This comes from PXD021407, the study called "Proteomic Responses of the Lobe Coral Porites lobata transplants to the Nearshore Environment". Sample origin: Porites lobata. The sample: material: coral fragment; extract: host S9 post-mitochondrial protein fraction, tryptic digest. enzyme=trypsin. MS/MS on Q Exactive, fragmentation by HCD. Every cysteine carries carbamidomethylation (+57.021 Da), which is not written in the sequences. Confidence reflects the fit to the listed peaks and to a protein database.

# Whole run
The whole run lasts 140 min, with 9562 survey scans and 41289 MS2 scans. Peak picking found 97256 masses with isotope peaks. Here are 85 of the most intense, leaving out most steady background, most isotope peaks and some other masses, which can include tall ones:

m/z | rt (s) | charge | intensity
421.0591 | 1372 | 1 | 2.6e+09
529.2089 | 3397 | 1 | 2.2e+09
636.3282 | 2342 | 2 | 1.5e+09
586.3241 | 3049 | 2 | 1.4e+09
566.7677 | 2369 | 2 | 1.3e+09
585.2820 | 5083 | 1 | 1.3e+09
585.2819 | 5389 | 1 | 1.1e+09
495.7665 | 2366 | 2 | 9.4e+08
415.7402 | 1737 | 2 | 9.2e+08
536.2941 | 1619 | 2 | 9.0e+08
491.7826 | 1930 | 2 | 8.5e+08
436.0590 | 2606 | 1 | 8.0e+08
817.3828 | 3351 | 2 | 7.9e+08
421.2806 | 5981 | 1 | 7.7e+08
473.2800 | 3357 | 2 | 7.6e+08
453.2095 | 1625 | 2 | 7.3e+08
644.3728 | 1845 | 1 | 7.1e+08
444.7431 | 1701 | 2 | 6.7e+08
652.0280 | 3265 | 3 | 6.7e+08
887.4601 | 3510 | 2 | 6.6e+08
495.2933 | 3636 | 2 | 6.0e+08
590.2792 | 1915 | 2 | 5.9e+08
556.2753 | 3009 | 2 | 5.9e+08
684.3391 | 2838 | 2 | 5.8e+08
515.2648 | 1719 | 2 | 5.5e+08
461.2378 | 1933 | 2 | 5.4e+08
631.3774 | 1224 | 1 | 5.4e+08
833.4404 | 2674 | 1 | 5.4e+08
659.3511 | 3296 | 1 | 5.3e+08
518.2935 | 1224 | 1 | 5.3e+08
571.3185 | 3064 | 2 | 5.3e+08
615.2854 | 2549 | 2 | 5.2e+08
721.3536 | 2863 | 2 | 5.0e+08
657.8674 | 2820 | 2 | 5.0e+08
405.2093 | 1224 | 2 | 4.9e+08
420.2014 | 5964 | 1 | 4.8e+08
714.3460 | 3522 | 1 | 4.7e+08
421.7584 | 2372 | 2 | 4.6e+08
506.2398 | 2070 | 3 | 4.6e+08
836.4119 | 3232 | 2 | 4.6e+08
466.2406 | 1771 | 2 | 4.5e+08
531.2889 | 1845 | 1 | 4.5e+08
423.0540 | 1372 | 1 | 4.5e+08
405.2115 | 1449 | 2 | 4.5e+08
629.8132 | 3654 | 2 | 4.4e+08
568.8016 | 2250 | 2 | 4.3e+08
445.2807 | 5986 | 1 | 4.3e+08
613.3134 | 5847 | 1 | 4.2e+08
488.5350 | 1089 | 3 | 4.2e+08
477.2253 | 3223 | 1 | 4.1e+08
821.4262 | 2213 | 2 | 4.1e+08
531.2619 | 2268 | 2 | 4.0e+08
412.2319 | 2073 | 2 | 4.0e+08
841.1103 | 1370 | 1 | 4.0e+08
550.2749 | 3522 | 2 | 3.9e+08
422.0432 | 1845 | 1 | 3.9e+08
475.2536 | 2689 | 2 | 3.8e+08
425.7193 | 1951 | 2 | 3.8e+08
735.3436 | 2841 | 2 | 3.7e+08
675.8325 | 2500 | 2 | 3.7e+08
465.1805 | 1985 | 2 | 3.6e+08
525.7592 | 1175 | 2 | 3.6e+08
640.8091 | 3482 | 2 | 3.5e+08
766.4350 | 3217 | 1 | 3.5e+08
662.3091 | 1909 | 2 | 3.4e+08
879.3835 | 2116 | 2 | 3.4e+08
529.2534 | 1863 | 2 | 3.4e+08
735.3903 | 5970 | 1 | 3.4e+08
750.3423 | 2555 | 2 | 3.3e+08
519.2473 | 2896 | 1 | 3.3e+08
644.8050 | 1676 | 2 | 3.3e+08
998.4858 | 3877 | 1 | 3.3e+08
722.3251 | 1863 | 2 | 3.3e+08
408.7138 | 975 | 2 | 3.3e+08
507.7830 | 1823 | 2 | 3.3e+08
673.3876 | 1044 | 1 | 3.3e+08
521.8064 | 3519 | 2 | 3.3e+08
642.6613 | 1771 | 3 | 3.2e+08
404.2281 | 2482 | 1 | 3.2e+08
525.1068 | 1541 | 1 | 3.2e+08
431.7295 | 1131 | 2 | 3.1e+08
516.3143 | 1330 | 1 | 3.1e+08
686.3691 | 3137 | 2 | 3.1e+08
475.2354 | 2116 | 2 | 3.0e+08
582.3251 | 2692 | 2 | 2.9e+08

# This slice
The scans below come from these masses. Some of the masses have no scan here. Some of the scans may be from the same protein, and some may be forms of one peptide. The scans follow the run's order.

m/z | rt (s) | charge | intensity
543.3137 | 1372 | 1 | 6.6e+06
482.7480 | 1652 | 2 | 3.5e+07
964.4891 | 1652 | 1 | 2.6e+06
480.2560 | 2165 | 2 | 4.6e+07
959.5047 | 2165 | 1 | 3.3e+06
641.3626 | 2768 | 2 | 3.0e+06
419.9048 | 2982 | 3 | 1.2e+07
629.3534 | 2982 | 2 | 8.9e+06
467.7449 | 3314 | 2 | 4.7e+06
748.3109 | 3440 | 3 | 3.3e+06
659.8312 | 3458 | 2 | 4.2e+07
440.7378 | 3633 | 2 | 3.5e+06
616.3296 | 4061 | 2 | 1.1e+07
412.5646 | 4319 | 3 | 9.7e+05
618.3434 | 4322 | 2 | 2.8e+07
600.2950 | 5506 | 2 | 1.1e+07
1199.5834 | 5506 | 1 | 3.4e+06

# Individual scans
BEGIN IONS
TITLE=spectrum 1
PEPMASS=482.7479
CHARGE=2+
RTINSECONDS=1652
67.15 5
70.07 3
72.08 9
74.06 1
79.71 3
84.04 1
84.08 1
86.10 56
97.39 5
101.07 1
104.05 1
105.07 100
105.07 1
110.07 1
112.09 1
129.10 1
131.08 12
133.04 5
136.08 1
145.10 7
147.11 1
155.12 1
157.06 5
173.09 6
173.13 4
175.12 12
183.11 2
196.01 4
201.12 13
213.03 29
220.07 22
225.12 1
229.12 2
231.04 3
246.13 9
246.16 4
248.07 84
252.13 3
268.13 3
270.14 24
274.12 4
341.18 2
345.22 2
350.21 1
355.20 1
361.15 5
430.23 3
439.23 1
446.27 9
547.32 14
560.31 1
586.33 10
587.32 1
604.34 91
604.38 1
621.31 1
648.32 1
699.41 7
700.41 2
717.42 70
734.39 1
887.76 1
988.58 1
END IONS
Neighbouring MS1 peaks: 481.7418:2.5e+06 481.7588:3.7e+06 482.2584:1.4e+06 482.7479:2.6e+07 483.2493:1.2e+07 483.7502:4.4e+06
Likeliest peptide: SCLGTTVAR
Confidence: confident, 99%
Protein: NADP-dependent oxidoreductase domain-containing protein (PLOB_00034679, A0ABN8P1L6)
Fragment assignments: 604.34: y6 | 248.07: b2 | 717.42: y7 | 86.10: immonium L/I | 220.07: a2 | 547.32: y5 | 201.12: int. TV | 175.12: y1 | 586.33: y6-H2O | 446.27: y4 | 246.13: int. CL-CO | 72.08: immonium V | 699.41: y7-H2O | 133.04: immonium C(cam) | 361.15: b3 | 274.12: int. CL | 246.16: y2 | 173.13: int. TV-CO | 430.23: y8-H2O(2+) | 345.22: y3 | 183.11: int. TV-H2O | 74.06: immonium T | 439.23: y8(2+) | 350.21: y7-H2O(2+) | 112.09: immonium R-NH3

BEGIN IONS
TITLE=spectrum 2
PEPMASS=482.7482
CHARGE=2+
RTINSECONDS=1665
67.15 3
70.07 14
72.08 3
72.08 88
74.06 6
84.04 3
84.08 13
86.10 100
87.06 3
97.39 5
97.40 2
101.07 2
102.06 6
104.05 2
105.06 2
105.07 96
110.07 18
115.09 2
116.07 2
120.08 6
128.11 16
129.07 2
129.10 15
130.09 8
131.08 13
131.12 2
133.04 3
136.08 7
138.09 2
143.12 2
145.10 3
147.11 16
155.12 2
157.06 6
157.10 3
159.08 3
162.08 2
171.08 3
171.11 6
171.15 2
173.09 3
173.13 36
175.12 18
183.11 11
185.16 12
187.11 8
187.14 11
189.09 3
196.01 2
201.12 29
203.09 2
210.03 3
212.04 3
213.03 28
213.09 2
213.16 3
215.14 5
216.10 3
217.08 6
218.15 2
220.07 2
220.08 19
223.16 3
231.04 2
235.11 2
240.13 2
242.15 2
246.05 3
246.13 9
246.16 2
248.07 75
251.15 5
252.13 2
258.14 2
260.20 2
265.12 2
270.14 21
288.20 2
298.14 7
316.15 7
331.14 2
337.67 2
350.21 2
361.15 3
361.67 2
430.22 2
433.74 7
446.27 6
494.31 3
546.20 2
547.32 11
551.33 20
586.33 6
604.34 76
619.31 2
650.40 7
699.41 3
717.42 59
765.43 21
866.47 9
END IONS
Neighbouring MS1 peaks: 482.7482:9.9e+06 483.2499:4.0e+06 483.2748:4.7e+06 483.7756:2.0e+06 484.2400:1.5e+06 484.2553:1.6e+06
Same precursor as scan 1 and at about the same time. Recurring here: that scan's b2, b3, y1, y2, y4, y5, y6 and y7.
Likeliest peptide: SCLGTTVAR
Confidence: confident, 99%
Protein: NADP-dependent oxidoreductase domain-containing protein (PLOB_00034679, A0ABN8P1L6)
Fragment assignments: 86.10: immonium L/I | 72.08: immonium V | 604.34: y6 | 248.07: b2 | 717.42: y7 | 173.13: int. TV-CO | 201.12: int. TV | 220.08: a2 | 175.12: y1 | 131.08: int. GT-CO | 183.11: int. TV-H2O | 547.32: y5 | 74.06: immonium T | 446.27: y4 | 171.11: int. LG | 586.33: y6-H2O | 699.41: y7-H2O | 361.15: b3 | 133.04: immonium C(cam) | 159.08: int. GT | 246.16: y2 | 430.22: y8-H2O(2+) | 331.14: int. CLG | 350.21: y7-H2O(2+) | 143.12: int. LG-CO

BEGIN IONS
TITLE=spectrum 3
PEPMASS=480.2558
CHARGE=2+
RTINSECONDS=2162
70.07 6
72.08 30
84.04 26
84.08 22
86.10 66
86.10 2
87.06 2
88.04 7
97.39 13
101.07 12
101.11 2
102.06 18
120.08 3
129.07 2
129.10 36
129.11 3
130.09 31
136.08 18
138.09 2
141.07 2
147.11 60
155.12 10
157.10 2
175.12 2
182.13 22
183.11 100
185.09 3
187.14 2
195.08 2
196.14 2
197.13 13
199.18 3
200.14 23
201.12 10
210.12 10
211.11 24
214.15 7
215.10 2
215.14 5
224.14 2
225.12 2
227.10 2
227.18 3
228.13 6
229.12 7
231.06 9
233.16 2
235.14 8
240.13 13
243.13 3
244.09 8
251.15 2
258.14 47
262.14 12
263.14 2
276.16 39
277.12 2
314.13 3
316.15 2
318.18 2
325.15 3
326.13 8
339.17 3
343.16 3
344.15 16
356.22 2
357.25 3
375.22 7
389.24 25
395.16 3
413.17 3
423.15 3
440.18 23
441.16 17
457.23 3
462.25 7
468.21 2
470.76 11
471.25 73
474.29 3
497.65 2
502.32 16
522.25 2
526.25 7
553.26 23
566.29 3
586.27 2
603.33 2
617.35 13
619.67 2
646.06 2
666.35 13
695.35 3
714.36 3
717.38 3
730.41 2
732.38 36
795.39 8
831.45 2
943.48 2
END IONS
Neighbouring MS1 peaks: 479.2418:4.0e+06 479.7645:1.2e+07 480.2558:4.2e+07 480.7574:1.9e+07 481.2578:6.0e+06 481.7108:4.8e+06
Likeliest peptide: QVDDIIEK
Confidence: confident, 99%
Protein: NADP-dependent oxidoreductase domain-containing protein (PLOB_00034679, A0ABN8P1L6)
Fragment assignments: 471.25: p-H2O(2+) | 86.10: immonium L/I | 147.11: y1 | 258.14: y2-H2O | 276.16: y2 | 129.10: y1-H2O | 732.38: y6 | 130.09: y1-NH3 | 72.08: immonium V | 84.04: immonium E-H2O | 389.24: y3 | 211.11: b2-NH3 | 200.14: a2 | 440.18: b4-H2O | 553.26: b5-H2O | 84.08: immonium K-NH3 | 102.06: immonium E | 441.16: b4-NH3 | 344.15: int. DDI | 502.32: y4 | 617.35: y5 | 666.35: b6-H2O | 101.07: a1 | 201.12: int. DI-CO | 210.12: b2-H2O | 231.06: int. DD | 795.39: b7-H2O | 326.13: b3-NH3 | 229.12: int. DI | 88.04: immonium D | 228.13: b2 | 215.14: int. IE-CO | 199.18: int. II-CO | 457.23: int. DDII | 325.15: b3-H2O | 343.16: b3 | 227.18: int. II | 714.36: y6-H2O | 243.13: int. IE | 101.11: immonium K | 831.45: y7 | 356.22: int. IIE | 225.12: int. IE-H2O | 215.10: int. VD

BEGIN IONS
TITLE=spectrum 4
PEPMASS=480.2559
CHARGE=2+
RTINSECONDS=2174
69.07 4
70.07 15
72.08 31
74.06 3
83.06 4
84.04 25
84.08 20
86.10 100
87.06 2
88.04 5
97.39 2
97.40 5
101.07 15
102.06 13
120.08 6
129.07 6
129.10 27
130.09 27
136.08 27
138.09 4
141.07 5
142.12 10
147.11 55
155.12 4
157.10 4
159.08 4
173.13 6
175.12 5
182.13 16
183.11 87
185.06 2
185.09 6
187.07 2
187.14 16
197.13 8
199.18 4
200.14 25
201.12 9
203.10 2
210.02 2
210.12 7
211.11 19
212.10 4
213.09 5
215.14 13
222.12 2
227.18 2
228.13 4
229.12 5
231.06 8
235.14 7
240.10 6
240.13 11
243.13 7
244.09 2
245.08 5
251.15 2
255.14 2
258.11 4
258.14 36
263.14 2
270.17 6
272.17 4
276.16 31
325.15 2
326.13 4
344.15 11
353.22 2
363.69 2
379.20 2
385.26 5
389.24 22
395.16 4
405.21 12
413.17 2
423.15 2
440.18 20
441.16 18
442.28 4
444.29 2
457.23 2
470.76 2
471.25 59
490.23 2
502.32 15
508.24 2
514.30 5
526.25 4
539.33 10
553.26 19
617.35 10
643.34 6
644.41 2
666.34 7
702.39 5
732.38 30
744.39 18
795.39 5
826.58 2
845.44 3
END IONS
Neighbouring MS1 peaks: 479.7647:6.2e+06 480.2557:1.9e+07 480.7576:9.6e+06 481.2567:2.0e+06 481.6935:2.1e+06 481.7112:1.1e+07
Same precursor as scan 3 and at about the same time. Shared peaks include that scan's b2, y1, y2, y3, y4, y5 and y6.
Likeliest peptide: QVDDIIEK
Confidence: confident, 99%
Protein: NADP-dependent oxidoreductase domain-containing protein (PLOB_00034679, A0ABN8P1L6)
Fragment assignments: 86.10: immonium L/I | 471.25: p-H2O(2+) | 147.11: y1 | 258.14: y2-H2O | 276.16: y2 | 72.08: immonium V | 732.38: y6 | 129.10: y1-H2O | 130.09: y1-NH3 | 84.04: immonium E-H2O | 200.14: a2 | 389.24: y3 | 440.18: b4-H2O | 84.08: immonium K-NH3 | 211.11: b2-NH3 | 553.26: b5-H2O | 441.16: b4-NH3 | 101.07: a1 | 502.32: y4 | 102.06: immonium E | 215.14: int. IE-CO | 344.15: int. DDI | 617.35: y5 | 201.12: int. DI-CO | 231.06: int. DD | 210.12: b2-H2O | 666.34: b6-H2O | 243.13: int. IE | 229.12: int. DI | 795.39: b7-H2O | 88.04: immonium D | 326.13: b3-NH3 | 228.13: b2 | 199.18: int. II-CO | 325.15: b3-H2O | 457.23: int. DDII | 227.18: int. II

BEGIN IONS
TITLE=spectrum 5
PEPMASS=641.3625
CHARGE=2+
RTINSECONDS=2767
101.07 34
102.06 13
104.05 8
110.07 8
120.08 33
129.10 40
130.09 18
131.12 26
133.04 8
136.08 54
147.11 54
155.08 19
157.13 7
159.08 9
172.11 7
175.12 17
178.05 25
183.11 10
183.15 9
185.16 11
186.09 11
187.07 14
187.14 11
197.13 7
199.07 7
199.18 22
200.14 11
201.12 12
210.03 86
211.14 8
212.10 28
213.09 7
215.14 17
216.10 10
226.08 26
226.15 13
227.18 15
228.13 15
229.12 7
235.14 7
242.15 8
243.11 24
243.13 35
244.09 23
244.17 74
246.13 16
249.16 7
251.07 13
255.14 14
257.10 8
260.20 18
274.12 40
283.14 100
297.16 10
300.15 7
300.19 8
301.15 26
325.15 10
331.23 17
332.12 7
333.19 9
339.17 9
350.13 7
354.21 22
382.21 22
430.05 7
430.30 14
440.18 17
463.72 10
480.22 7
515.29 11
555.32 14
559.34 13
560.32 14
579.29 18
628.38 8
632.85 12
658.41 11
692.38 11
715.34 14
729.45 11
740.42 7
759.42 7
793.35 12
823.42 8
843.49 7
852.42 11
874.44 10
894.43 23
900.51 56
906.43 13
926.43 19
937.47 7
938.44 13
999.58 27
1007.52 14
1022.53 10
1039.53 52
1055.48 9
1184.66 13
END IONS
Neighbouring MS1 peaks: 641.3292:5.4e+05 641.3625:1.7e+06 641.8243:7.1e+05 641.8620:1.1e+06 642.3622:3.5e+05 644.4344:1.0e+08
Likeliest peptide: PGQVGNAVEVAIK
Confidence: confident, 99%
Protein: NADP-dependent oxidoreductase domain-containing protein (PLOB_00034679, A0ABN8P1L6)
Fragment assignments: 283.14: b3 | 900.51: y9 | 147.11: y1 | 129.10: y1-H2O | 101.07: immonium Q | 999.58: y10 | 243.11: int. GNA | 382.21: b4 | 354.21: a4 | 155.08: b2 | 130.09: y1-NH3 | 260.20: y2 | 331.23: y3 | 255.14: a3 | 555.32: y11-H2O(2+) | 430.30: y4 | 1184.66: y12 | 102.06: immonium E | 559.34: y5 | 632.85: p-NH3(2+) | 729.45: y7 | 658.41: y6 | 852.42: b9 | 1022.53: b11 | 300.15: int. AVE | 843.49: y8

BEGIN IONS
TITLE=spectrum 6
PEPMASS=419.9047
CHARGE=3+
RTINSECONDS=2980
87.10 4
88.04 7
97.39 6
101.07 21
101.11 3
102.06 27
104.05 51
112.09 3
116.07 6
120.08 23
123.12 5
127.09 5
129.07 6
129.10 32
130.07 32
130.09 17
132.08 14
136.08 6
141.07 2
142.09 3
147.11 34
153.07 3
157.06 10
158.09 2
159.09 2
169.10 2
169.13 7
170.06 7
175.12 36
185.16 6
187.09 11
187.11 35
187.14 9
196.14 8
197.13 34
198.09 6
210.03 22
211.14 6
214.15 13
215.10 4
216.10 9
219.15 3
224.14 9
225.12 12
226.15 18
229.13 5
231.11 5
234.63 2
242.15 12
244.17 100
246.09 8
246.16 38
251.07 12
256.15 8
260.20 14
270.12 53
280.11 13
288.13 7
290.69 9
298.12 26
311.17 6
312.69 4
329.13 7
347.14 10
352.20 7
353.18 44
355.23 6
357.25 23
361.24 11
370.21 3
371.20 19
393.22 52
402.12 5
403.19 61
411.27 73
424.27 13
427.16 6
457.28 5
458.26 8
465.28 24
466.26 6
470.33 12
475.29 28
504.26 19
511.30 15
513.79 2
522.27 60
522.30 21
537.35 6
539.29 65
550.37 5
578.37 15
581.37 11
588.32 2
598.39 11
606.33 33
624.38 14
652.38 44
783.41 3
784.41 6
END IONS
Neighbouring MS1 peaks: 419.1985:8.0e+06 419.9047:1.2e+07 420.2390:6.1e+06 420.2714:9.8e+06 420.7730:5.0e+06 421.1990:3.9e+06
Likeliest peptide: DVRPALMNTLK
Confidence: confident, 99%
Protein: NADP-dependent oxidoreductase domain-containing protein (PLOB_00034679, A0ABN8P1L6)
Fragment assignments: 539.29: b5 | 522.27: b5-NH3 | 104.05: immonium M | 652.38: b6 | 187.11: a2 | 147.11: y1 | 606.33: y5 | 129.10: y1-H2O | 475.29: y4 | 522.30: y9(2+) | 371.20: b3 | 130.09: y1-NH3 | 511.30: a5 | 260.20: y2 | 624.38: a6 | 424.27: int. VRPA | 361.24: y3 | 347.14: int. MNT | 458.26: y4-NH3 | 329.13: int. MNT-H2O | 88.04: a1 | 457.28: y4-H2O | 215.10: b2 | 783.41: b7 | 112.09: immonium R-NH3 | 101.11: immonium K | 234.63: b4(2+) | 513.79: y9-NH3(2+) | 588.32: y5-H2O

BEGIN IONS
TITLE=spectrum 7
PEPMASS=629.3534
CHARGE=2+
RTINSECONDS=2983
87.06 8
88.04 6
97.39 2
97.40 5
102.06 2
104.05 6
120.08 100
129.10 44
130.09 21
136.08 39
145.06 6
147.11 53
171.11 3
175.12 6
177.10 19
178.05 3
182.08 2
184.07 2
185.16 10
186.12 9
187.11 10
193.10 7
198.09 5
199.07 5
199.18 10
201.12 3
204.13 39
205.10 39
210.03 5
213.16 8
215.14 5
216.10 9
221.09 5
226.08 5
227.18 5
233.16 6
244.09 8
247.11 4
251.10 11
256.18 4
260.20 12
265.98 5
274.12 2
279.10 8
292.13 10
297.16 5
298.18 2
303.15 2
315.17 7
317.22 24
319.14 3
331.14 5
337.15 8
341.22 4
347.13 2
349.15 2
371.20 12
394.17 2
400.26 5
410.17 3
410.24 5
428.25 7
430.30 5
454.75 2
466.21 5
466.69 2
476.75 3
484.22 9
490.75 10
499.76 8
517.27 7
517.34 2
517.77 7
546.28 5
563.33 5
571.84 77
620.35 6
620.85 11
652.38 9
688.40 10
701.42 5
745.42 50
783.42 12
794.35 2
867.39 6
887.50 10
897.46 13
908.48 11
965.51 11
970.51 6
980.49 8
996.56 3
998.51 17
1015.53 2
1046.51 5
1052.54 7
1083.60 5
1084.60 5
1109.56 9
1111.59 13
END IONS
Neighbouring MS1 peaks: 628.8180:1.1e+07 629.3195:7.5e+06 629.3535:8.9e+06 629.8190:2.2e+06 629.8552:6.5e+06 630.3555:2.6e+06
The same neutral mass as scan 6, at another charge and at about the same time. Shared peaks include that scan's b3, b6, b7, y1 and y2.
Likeliest peptide: DVRPALMNTLK
Confidence: confident, 99%
Protein: NADP-dependent oxidoreductase domain-containing protein (PLOB_00034679, A0ABN8P1L6)
Fragment assignments: 571.84: y10(2+) | 147.11: y1 | 129.10: y1-H2O | 130.09: y1-NH3 | 998.51: b9 | 1111.59: b10 | 897.46: b8 | 371.20: b3 | 783.42: b7 | 260.20: y2 | 620.85: p-NH3(2+) | 887.50: y8 | 187.11: a2 | 490.75: b9-H2O(2+) | 652.38: b6 | 87.06: immonium N | 499.76: b9(2+) | 980.49: b9-H2O | 970.51: a9 | 620.35: p-H2O(2+) | 88.04: a1 | 104.05: immonium M | 1084.60: a10 iso1 | 563.33: y10-NH3(2+) | 1083.60: a10

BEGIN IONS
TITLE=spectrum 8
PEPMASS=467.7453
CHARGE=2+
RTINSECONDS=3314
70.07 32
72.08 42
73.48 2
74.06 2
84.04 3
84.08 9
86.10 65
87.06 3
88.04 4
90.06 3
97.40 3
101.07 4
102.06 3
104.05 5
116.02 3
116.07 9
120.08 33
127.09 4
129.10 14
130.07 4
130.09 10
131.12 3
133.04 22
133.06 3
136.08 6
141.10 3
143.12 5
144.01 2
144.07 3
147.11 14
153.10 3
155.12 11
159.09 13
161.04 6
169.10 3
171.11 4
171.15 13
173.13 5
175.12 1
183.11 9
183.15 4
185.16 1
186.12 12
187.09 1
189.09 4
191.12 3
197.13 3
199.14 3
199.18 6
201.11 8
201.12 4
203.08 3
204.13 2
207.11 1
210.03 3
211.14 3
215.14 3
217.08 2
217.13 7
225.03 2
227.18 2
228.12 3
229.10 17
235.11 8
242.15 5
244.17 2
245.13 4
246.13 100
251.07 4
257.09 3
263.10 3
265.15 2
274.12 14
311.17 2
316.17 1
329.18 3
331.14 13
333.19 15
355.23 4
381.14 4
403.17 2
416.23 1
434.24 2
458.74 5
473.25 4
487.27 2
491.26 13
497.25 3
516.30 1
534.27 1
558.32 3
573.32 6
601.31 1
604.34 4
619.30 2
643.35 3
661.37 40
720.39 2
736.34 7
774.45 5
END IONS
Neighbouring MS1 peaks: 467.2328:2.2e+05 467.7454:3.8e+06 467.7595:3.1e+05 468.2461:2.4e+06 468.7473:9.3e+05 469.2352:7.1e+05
Likeliest peptide: CLGLGTWK
Confidence: confident, 99%
Protein: NADP-dependent oxidoreductase domain-containing protein (PLOB_00034679, A0ABN8P1L6)
Fragment assignments: 246.13: a2 | 86.10: immonium L/I | 661.37: y6 | 133.04: a1 | 333.19: y2 | 147.11: y1 | 274.12: b2 | 129.10: y1-H2O | 331.14: b3 | 491.26: y4 | 159.09: immonium W | 130.09: y1-NH3 | 84.08: immonium K-NH3 | 774.45: y7 | 458.74: p-H2O(2+) | 143.12: int. LG-CO | 171.11: int. LG | 473.25: y4-H2O | 604.34: y5 | 329.18: int. GLGT | 643.35: y6-H2O | 434.24: y3 | 74.06: immonium T | 316.17: y2-NH3 | 416.23: y3-H2O

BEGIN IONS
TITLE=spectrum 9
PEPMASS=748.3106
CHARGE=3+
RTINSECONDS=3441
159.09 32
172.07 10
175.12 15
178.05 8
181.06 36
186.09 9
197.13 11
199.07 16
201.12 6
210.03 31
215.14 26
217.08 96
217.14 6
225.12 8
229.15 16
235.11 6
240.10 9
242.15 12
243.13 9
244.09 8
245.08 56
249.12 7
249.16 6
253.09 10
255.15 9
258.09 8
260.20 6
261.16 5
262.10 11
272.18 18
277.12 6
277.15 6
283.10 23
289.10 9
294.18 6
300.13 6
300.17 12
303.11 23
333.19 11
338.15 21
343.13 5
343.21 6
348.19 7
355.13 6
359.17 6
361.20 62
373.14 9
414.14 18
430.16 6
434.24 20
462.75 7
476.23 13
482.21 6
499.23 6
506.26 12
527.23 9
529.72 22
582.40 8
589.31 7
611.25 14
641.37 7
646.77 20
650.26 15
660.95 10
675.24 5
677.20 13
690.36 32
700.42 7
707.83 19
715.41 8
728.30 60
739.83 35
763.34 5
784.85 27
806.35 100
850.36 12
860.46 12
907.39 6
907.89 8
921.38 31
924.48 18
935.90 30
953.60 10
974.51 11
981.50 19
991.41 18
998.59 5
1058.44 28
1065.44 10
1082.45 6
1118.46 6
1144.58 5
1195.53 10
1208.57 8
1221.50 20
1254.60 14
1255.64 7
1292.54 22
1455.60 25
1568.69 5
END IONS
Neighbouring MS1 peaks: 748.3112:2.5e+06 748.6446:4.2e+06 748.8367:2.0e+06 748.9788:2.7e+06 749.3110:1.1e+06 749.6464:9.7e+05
Likeliest peptide: DEQGNMIYAYHDPCDTWK
Confidence: confident, 99%
Protein: NADP-dependent oxidoreductase domain-containing protein (PLOB_00034679, A0ABN8P1L6)
Fragment assignments: 806.35: y6 | 217.08: a2 | 728.30: y11(2+) | 245.08: b2 | 159.09: immonium W | 921.38: y7 | 935.90: y15(2+) | 1058.44: y8 | 784.85: y12(2+) | 1455.60: y11 | 303.11: int. GNM | 1292.54: y10 | 529.72: y8(2+) | 434.24: y3 | 646.77: y10(2+) | 1221.50: y9 | 991.41: y16-NH3(2+) | 611.25: y9(2+) | 850.36: y13(2+) | 333.19: y2 | 172.07: int. GN | 253.09: int. HD | 373.14: b3 | 186.09: int. QG | 907.89: y14(2+) iso1 | 258.09: int. PC | 348.19: int. IYA | 300.13: int. QGN | 249.16: int. IY-CO | 359.17: int. NMI | 355.13: b3-H2O | 235.11: int. YA | 907.39: y14(2+) | 277.15: int. IY | 430.16: b4 | 1568.69: y12 | 675.24: b6
Probably mixed in: QCSM[Oxidation]NGITLDWR, 2+, precursor 748.84. Ions: 175.12: y1 | 289.10: b2 | 361.20: y2 | 476.23: y3 | 589.31: y4 | 690.36: y5 | 860.46: y7 | 974.51: y8 | 1208.57: y10

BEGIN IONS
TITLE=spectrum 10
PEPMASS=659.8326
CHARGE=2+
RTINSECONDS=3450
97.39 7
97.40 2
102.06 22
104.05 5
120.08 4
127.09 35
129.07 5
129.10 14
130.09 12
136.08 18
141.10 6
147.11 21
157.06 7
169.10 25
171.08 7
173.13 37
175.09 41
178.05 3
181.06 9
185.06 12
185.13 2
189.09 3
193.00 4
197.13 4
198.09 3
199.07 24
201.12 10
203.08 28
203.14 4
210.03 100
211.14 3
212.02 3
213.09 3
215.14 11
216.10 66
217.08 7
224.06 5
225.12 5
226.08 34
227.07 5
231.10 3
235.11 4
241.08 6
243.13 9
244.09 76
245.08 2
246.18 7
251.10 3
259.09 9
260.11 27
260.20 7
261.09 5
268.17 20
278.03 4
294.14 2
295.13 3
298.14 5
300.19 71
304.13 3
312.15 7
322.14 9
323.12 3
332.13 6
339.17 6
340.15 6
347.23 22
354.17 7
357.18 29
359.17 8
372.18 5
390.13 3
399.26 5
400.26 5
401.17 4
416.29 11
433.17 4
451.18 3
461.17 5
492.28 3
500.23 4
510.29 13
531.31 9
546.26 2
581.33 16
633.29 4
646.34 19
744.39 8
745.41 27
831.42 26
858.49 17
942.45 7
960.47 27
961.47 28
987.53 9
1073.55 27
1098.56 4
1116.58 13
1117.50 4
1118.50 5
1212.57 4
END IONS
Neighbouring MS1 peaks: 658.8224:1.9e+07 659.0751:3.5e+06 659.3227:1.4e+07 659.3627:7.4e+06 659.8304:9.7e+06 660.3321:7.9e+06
Likeliest peptide: AMEELVDDGLVK
Confidence: confident, 99%
Protein: NADP-dependent oxidoreductase domain-containing protein (PLOB_00034679, A0ABN8P1L6)
Fragment assignments: 175.09: a2 | 203.08: b2 | 745.41: y7 | 102.06: immonium E | 147.11: y1 | 646.34: y6 | 858.49: y8 | 129.10: y1-H2O | 1116.58: y10 | 130.09: y1-NH3 | 416.29: y4 | 531.31: y5 | 987.53: y9 | 246.18: y2 | 332.13: b3 | 399.26: y4-NH3 | 461.17: b4 | 104.05: immonium M | 433.17: a4 | 1098.56: y10-H2O | 304.13: a3

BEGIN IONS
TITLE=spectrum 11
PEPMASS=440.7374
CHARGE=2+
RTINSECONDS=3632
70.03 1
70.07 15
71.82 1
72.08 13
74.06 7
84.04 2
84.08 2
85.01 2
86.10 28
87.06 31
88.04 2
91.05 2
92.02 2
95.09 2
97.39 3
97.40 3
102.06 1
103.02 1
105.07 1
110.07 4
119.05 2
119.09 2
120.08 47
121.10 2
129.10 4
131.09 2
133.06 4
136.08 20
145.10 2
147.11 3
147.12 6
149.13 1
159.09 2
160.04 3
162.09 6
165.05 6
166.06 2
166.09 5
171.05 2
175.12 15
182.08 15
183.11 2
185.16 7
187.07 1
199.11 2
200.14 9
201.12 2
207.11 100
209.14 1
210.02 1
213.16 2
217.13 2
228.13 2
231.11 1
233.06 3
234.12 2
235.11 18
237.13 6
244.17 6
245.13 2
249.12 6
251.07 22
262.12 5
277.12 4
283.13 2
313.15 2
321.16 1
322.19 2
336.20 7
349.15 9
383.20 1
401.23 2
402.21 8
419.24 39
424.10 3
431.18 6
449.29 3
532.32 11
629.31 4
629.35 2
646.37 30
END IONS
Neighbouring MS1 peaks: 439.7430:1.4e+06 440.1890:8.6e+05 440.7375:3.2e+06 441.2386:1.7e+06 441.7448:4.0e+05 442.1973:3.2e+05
Likeliest peptide: SFNIPFR
Confidence: fairly confident, 95%
Protein: NADP-dependent oxidoreductase domain-containing protein (PLOB_00034679, A0ABN8P1L6)
Fragment assignments: 207.11: a2 | 120.08: immonium F | 419.24: y3 | 87.06: immonium N | 646.37: y5 | 86.10: immonium L/I | 235.11: b2 | 175.12: y1 | 70.07: immonium P | 532.32: y4 | 349.15: b3 | 200.14: int. NI-CO | 402.21: y3-NH3 | 262.12: int. FN | 217.13: int. PF-CO | 228.13: int. NI | 322.19: y2 | 234.12: int. FN-CO | 401.23: y3-H2O | 245.13: int. PF | 321.16: a3

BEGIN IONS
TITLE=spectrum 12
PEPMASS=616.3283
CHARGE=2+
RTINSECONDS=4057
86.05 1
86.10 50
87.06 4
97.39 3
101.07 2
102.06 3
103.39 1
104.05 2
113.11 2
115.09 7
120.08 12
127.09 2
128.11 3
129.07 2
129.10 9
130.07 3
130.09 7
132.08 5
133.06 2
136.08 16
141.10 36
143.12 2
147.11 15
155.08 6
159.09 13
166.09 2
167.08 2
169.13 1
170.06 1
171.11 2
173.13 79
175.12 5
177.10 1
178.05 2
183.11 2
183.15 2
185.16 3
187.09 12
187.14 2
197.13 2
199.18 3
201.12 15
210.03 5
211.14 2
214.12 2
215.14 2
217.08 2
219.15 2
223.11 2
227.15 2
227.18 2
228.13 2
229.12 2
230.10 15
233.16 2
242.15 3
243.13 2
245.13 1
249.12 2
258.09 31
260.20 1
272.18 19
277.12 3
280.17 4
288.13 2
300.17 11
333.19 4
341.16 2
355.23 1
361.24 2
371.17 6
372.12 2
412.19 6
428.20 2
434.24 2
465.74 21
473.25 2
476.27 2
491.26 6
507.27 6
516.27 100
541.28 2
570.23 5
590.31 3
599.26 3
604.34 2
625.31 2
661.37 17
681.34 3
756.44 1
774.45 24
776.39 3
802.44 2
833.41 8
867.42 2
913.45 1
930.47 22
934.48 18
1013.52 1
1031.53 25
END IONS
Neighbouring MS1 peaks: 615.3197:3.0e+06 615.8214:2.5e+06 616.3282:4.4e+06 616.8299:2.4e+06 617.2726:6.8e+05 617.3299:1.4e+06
Relative to scan 8, this peptide measures about 297.17 Da heavier. The peaks in common include scan 8's y1, y2, y3, y4, y5, y6 and y7.
Likeliest peptide: SIPCLGLGTWK
Confidence: confident, 99%
Protein: NADP-dependent oxidoreductase domain-containing protein (PLOB_00034679, A0ABN8P1L6)
Fragment assignments: 516.27: y9(2+) | 173.13: a2 | 86.10: immonium L/I | 258.09: int. PC | 1031.53: y9 | 774.45: y7 | 934.48: y8 | 661.37: y6 | 230.10: int. PC-CO | 147.11: y1 | 201.12: b2 | 159.09: immonium W | 129.10: y1-H2O | 130.09: y1-NH3 | 491.26: y4 | 371.17: int. IPC | 507.27: y9-H2O(2+) | 333.19: y2 | 280.17: b3-H2O | 604.34: y5 | 183.11: b2-H2O | 183.15: int. IP-CO | 228.13: int. GLG | 541.28: int. PCLGL | 171.11: int. LG | 143.12: int. LG-CO | 473.25: y4-H2O | 211.14: int. IP | 288.13: int. TW | 434.24: y3 | 428.20: int. PCLG | 756.44: y7-H2O | 1013.52: y9-H2O

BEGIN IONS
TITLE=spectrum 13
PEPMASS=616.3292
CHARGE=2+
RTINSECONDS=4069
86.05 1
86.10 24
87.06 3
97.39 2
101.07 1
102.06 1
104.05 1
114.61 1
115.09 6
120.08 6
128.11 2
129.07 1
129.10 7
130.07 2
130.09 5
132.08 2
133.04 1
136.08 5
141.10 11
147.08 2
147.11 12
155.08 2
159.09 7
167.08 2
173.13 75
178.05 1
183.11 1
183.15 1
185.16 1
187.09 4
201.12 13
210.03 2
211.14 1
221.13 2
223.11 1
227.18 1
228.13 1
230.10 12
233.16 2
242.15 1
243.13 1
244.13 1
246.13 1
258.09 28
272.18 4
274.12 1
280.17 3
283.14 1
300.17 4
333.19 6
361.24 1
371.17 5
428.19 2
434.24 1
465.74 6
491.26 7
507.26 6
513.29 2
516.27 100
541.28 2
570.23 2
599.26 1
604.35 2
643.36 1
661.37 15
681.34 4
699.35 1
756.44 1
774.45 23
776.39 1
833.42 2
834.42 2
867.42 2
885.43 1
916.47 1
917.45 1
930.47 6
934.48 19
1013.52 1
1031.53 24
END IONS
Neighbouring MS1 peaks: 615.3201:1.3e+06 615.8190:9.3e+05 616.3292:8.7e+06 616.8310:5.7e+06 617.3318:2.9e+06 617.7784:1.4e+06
Same precursor as scan 12 and at about the same time. Recurring here: scan 12's y3, y4, y5, y6, y7, y8, y9 and y9(2+).
Likeliest peptide: SIPCLGLGTWK
Confidence: confident, 99%
Protein: NADP-dependent oxidoreductase domain-containing protein (PLOB_00034679, A0ABN8P1L6)
Fragment assignments: 516.27: y9(2+) | 173.13: a2 | 258.09: int. PC | 86.10: immonium L/I | 1031.53: y9 | 774.45: y7 | 934.48: y8 | 661.37: y6 | 201.12: b2 | 147.11: y1 | 230.10: int. PC-CO | 159.09: immonium W | 491.26: y4 | 129.10: y1-H2O | 333.19: y2 | 507.26: y9-H2O(2+) | 371.17: int. IPC | 130.09: y1-NH3 | 280.17: b3-H2O | 604.35: y5 | 541.28: int. PCLGL | 428.19: int. PCLG | 183.15: int. IP-CO | 917.45: y8-NH3 | 211.14: int. IP | 246.13: int. CL-CO | 434.24: y3 | 183.11: b2-H2O | 133.04: immonium C(cam) | 1013.52: y9-H2O | 916.47: y8-H2O | 643.36: y6-H2O | 228.13: int. GLG | 274.12: int. CL | 756.44: y7-H2O

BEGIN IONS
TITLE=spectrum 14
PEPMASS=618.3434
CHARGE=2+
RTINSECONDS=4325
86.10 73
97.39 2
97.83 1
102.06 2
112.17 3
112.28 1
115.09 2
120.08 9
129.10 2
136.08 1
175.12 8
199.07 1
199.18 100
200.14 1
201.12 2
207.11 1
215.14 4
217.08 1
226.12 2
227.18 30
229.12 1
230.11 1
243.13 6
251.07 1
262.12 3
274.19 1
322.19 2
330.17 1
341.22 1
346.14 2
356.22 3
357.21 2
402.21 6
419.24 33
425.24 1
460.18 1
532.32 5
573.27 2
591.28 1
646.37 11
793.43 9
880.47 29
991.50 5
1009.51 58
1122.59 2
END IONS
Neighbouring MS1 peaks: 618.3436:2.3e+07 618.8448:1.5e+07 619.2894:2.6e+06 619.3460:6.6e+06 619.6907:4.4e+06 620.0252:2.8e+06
Compared with scan 11, this peptide measures about 355.21 Da heavier. Shared peaks include that scan's y1, y2, y3, y4 and y5.
Likeliest peptide: LIESFNIPFR
Confidence: confident, 99%
Protein: NADP-dependent oxidoreductase domain-containing protein (PLOB_00034679, A0ABN8P1L6)
Fragment assignments: 199.18: a2 | 86.10: immonium L/I | 1009.51: y8 | 419.24: y3 | 227.18: b2 | 880.47: y7 | 646.37: y5 | 793.43: y6 | 120.08: immonium F | 175.12: y1 | 402.21: y3-NH3 | 243.13: int. IE | 991.50: y8-H2O | 532.32: y4 | 215.14: int. IE-CO | 262.12: int. FN | 356.22: b3 | 102.06: immonium E | 322.19: y2 | 1122.59: y9 | 425.24: b4-H2O | 199.07: int. ES-H2O | 330.17: int. IES | 217.08: int. ES

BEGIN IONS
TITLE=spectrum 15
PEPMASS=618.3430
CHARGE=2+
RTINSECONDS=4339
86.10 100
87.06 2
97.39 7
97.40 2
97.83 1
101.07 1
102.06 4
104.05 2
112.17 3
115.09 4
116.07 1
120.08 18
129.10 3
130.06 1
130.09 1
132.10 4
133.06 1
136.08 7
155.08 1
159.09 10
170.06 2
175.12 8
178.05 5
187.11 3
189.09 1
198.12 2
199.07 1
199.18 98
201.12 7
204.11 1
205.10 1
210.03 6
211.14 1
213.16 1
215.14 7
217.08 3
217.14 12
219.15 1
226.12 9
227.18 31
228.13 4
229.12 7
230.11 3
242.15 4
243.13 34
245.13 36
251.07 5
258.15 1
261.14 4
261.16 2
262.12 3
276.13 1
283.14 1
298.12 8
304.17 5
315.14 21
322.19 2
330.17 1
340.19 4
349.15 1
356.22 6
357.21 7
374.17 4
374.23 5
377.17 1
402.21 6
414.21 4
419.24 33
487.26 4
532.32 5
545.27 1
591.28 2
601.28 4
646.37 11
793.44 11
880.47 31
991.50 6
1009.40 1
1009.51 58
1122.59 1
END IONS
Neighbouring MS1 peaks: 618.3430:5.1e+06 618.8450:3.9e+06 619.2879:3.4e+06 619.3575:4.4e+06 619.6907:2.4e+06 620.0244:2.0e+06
Same precursor as scan 14 and at about the same time. Recurring here: that scan's y2, y3, y4, y5, y6, y7, y8 and y9.
Likeliest peptide: LIESFNIPFR
Confidence: confident, 99%
Protein: NADP-dependent oxidoreductase domain-containing protein (PLOB_00034679, A0ABN8P1L6)
Fragment assignments: 86.10: immonium L/I | 199.18: a2 | 1009.51: y8 | 243.13: int. IE | 419.24: y3 | 227.18: b2 | 880.47: y7 | 120.08: immonium F | 646.37: y5 | 793.44: y6 | 175.12: y1 | 215.14: int. IE-CO | 356.22: b3 | 402.21: y3-NH3 | 991.50: y8-H2O | 532.32: y4 | 102.06: immonium E | 228.13: int. NI | 262.12: int. FN | 217.08: int. ES | 322.19: y2 | 87.06: immonium N | 1122.59: y9 | 199.07: int. ES-H2O | 330.17: int. IES | 349.15: int. SFN | 189.09: int. ES-CO | 211.14: int. IP

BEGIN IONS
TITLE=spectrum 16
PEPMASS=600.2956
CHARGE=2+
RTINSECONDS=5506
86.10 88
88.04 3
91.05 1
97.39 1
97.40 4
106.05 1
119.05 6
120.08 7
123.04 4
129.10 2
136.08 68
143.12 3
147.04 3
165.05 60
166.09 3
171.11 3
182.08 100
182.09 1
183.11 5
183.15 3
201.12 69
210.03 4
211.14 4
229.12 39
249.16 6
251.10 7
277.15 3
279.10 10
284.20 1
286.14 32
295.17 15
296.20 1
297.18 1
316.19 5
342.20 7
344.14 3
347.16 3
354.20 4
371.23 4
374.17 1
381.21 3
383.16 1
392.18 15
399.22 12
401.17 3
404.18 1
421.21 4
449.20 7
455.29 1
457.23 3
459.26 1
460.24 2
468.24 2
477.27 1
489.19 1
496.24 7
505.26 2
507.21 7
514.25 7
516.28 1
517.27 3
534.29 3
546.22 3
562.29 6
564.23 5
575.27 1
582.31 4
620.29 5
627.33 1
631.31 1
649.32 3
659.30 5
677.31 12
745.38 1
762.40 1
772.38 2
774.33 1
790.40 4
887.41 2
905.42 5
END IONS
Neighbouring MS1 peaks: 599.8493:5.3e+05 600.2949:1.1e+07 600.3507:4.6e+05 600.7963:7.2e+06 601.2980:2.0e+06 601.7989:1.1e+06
Likeliest peptide: DLGLDYLDLY
Confidence: confident, 99%
Protein: NADP-dependent oxidoreductase domain-containing protein (PLOB_00034679, A0ABN8P1L6)
Fragment assignments: 182.08: y1 | 86.10: immonium L/I | 201.12: a2 | 136.08: immonium Y | 229.12: b2 | 286.14: b3 | 392.18: y3-H2O | 295.17: y2 | 677.31: b6 | 399.22: b4 | 279.10: int. DY | 514.25: b5 | 342.20: int. LDL | 507.21: int. DYLD | 449.20: int. GLDY | 496.24: b5-H2O | 251.10: int. DY-CO | 659.30: b6-H2O | 905.42: b8 | 790.40: b7 | 371.23: a4 | 277.15: y2-H2O | 649.32: a6 | 171.11: int. LG | 143.12: int. LG-CO | 88.04: a1 | 381.21: b4-H2O | 887.41: b8-H2O | 772.38: b7-H2O | 505.26: y4-H2O | 284.20: int. LGL | 762.40: a7

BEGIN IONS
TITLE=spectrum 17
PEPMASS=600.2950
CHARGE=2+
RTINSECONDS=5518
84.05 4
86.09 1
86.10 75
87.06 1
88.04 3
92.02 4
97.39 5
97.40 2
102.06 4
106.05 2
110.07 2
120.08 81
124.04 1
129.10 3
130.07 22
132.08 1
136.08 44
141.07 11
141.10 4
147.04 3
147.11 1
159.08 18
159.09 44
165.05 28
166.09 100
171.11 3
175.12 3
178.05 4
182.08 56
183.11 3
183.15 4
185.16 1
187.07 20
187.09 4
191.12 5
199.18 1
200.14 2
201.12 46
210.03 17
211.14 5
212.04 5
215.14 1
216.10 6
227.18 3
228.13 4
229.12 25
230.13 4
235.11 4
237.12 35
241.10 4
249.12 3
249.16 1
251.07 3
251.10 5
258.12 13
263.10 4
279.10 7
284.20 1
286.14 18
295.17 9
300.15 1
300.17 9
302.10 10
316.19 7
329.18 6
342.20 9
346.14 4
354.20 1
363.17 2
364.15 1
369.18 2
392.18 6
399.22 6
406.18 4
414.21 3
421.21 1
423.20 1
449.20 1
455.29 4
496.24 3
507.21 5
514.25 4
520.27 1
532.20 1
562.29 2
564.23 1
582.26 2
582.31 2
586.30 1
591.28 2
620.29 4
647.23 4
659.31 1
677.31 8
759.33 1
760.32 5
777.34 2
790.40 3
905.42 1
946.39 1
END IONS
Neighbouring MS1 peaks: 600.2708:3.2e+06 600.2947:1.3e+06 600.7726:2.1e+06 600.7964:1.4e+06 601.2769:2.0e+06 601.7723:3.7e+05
The same precursor as scan 16 and at about the same time. Shared peaks include scan 16's b3, b4, b5, b6, b7, b8, y1 and y2.
Likeliest peptide: DLGLDYLDLY
Confidence: confident, 99%
Protein: NADP-dependent oxidoreductase domain-containing protein (PLOB_00034679, A0ABN8P1L6)
Fragment assignments: 86.10: immonium L/I | 182.08: y1 | 201.12: a2 | 136.08: immonium Y | 229.12: b2 | 286.14: b3 | 342.20: int. LDL | 295.17: y2 | 677.31: b6 | 392.18: y3-H2O | 399.22: b4 | 507.21: int. DYLD | 514.25: b5 | 496.24: b5-H2O | 88.04: a1 | 790.40: b7 | 284.20: int. LGL | 659.31: b6-H2O | 905.42: b8 | 449.20: int. GLDY

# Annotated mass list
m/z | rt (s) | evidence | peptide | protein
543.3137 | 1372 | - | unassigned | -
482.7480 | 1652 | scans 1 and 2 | SCLGTTVAR | NADP-dependent oxidoreductase domain-containing protein (A0ABN8P1L6)
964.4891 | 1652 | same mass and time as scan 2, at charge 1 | SCLGTTVAR | NADP-dependent oxidoreductase domain-containing protein (A0ABN8P1L6)
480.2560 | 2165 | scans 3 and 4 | QVDDIIEK | NADP-dependent oxidoreductase domain-containing protein (A0ABN8P1L6)
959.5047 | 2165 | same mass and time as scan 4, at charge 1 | QVDDIIEK | NADP-dependent oxidoreductase domain-containing protein (A0ABN8P1L6)
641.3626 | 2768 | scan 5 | PGQVGNAVEVAIK | NADP-dependent oxidoreductase domain-containing protein (A0ABN8P1L6)
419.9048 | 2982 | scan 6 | DVRPALMNTLK | NADP-dependent oxidoreductase domain-containing protein (A0ABN8P1L6)
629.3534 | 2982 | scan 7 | DVRPALMNTLK | NADP-dependent oxidoreductase domain-containing protein (A0ABN8P1L6)
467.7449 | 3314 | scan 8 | CLGLGTWK | NADP-dependent oxidoreductase domain-containing protein (A0ABN8P1L6)
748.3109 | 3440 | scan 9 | DEQGNMIYAYHDPCDTWK | NADP-dependent oxidoreductase domain-containing protein (A0ABN8P1L6)
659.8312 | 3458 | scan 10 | AMEELVDDGLVK | NADP-dependent oxidoreductase domain-containing protein (A0ABN8P1L6)
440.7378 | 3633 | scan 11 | SFNIPFR | NADP-dependent oxidoreductase domain-containing protein (A0ABN8P1L6)
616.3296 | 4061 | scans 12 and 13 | SIPCLGLGTWK | NADP-dependent oxidoreductase domain-containing protein (A0ABN8P1L6)
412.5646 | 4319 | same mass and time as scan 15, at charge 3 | LIESFNIPFR | NADP-dependent oxidoreductase domain-containing protein (A0ABN8P1L6)
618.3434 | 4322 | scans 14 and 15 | LIESFNIPFR | NADP-dependent oxidoreductase domain-containing protein (A0ABN8P1L6)
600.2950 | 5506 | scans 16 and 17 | DLGLDYLDLY | NADP-dependent oxidoreductase domain-containing protein (A0ABN8P1L6)
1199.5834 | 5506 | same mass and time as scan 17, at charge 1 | DLGLDYLDLY | NADP-dependent oxidoreductase domain-containing protein (A0ABN8P1L6)

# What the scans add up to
- Scans 1, 2, 3, 4, 5, 6, 7, 8, 9, 10, 11, 12, 13, 14, 15, 16 and 17: 11 peptides of NADP-dependent oxidoreductase domain-containing protein (PLOB_00034679, A0ABN8P1L6). These scans cover residues 11-21, 24-36, 60-68, 86-106, 124-153, 164-171 and 284-293 of its 321 residues.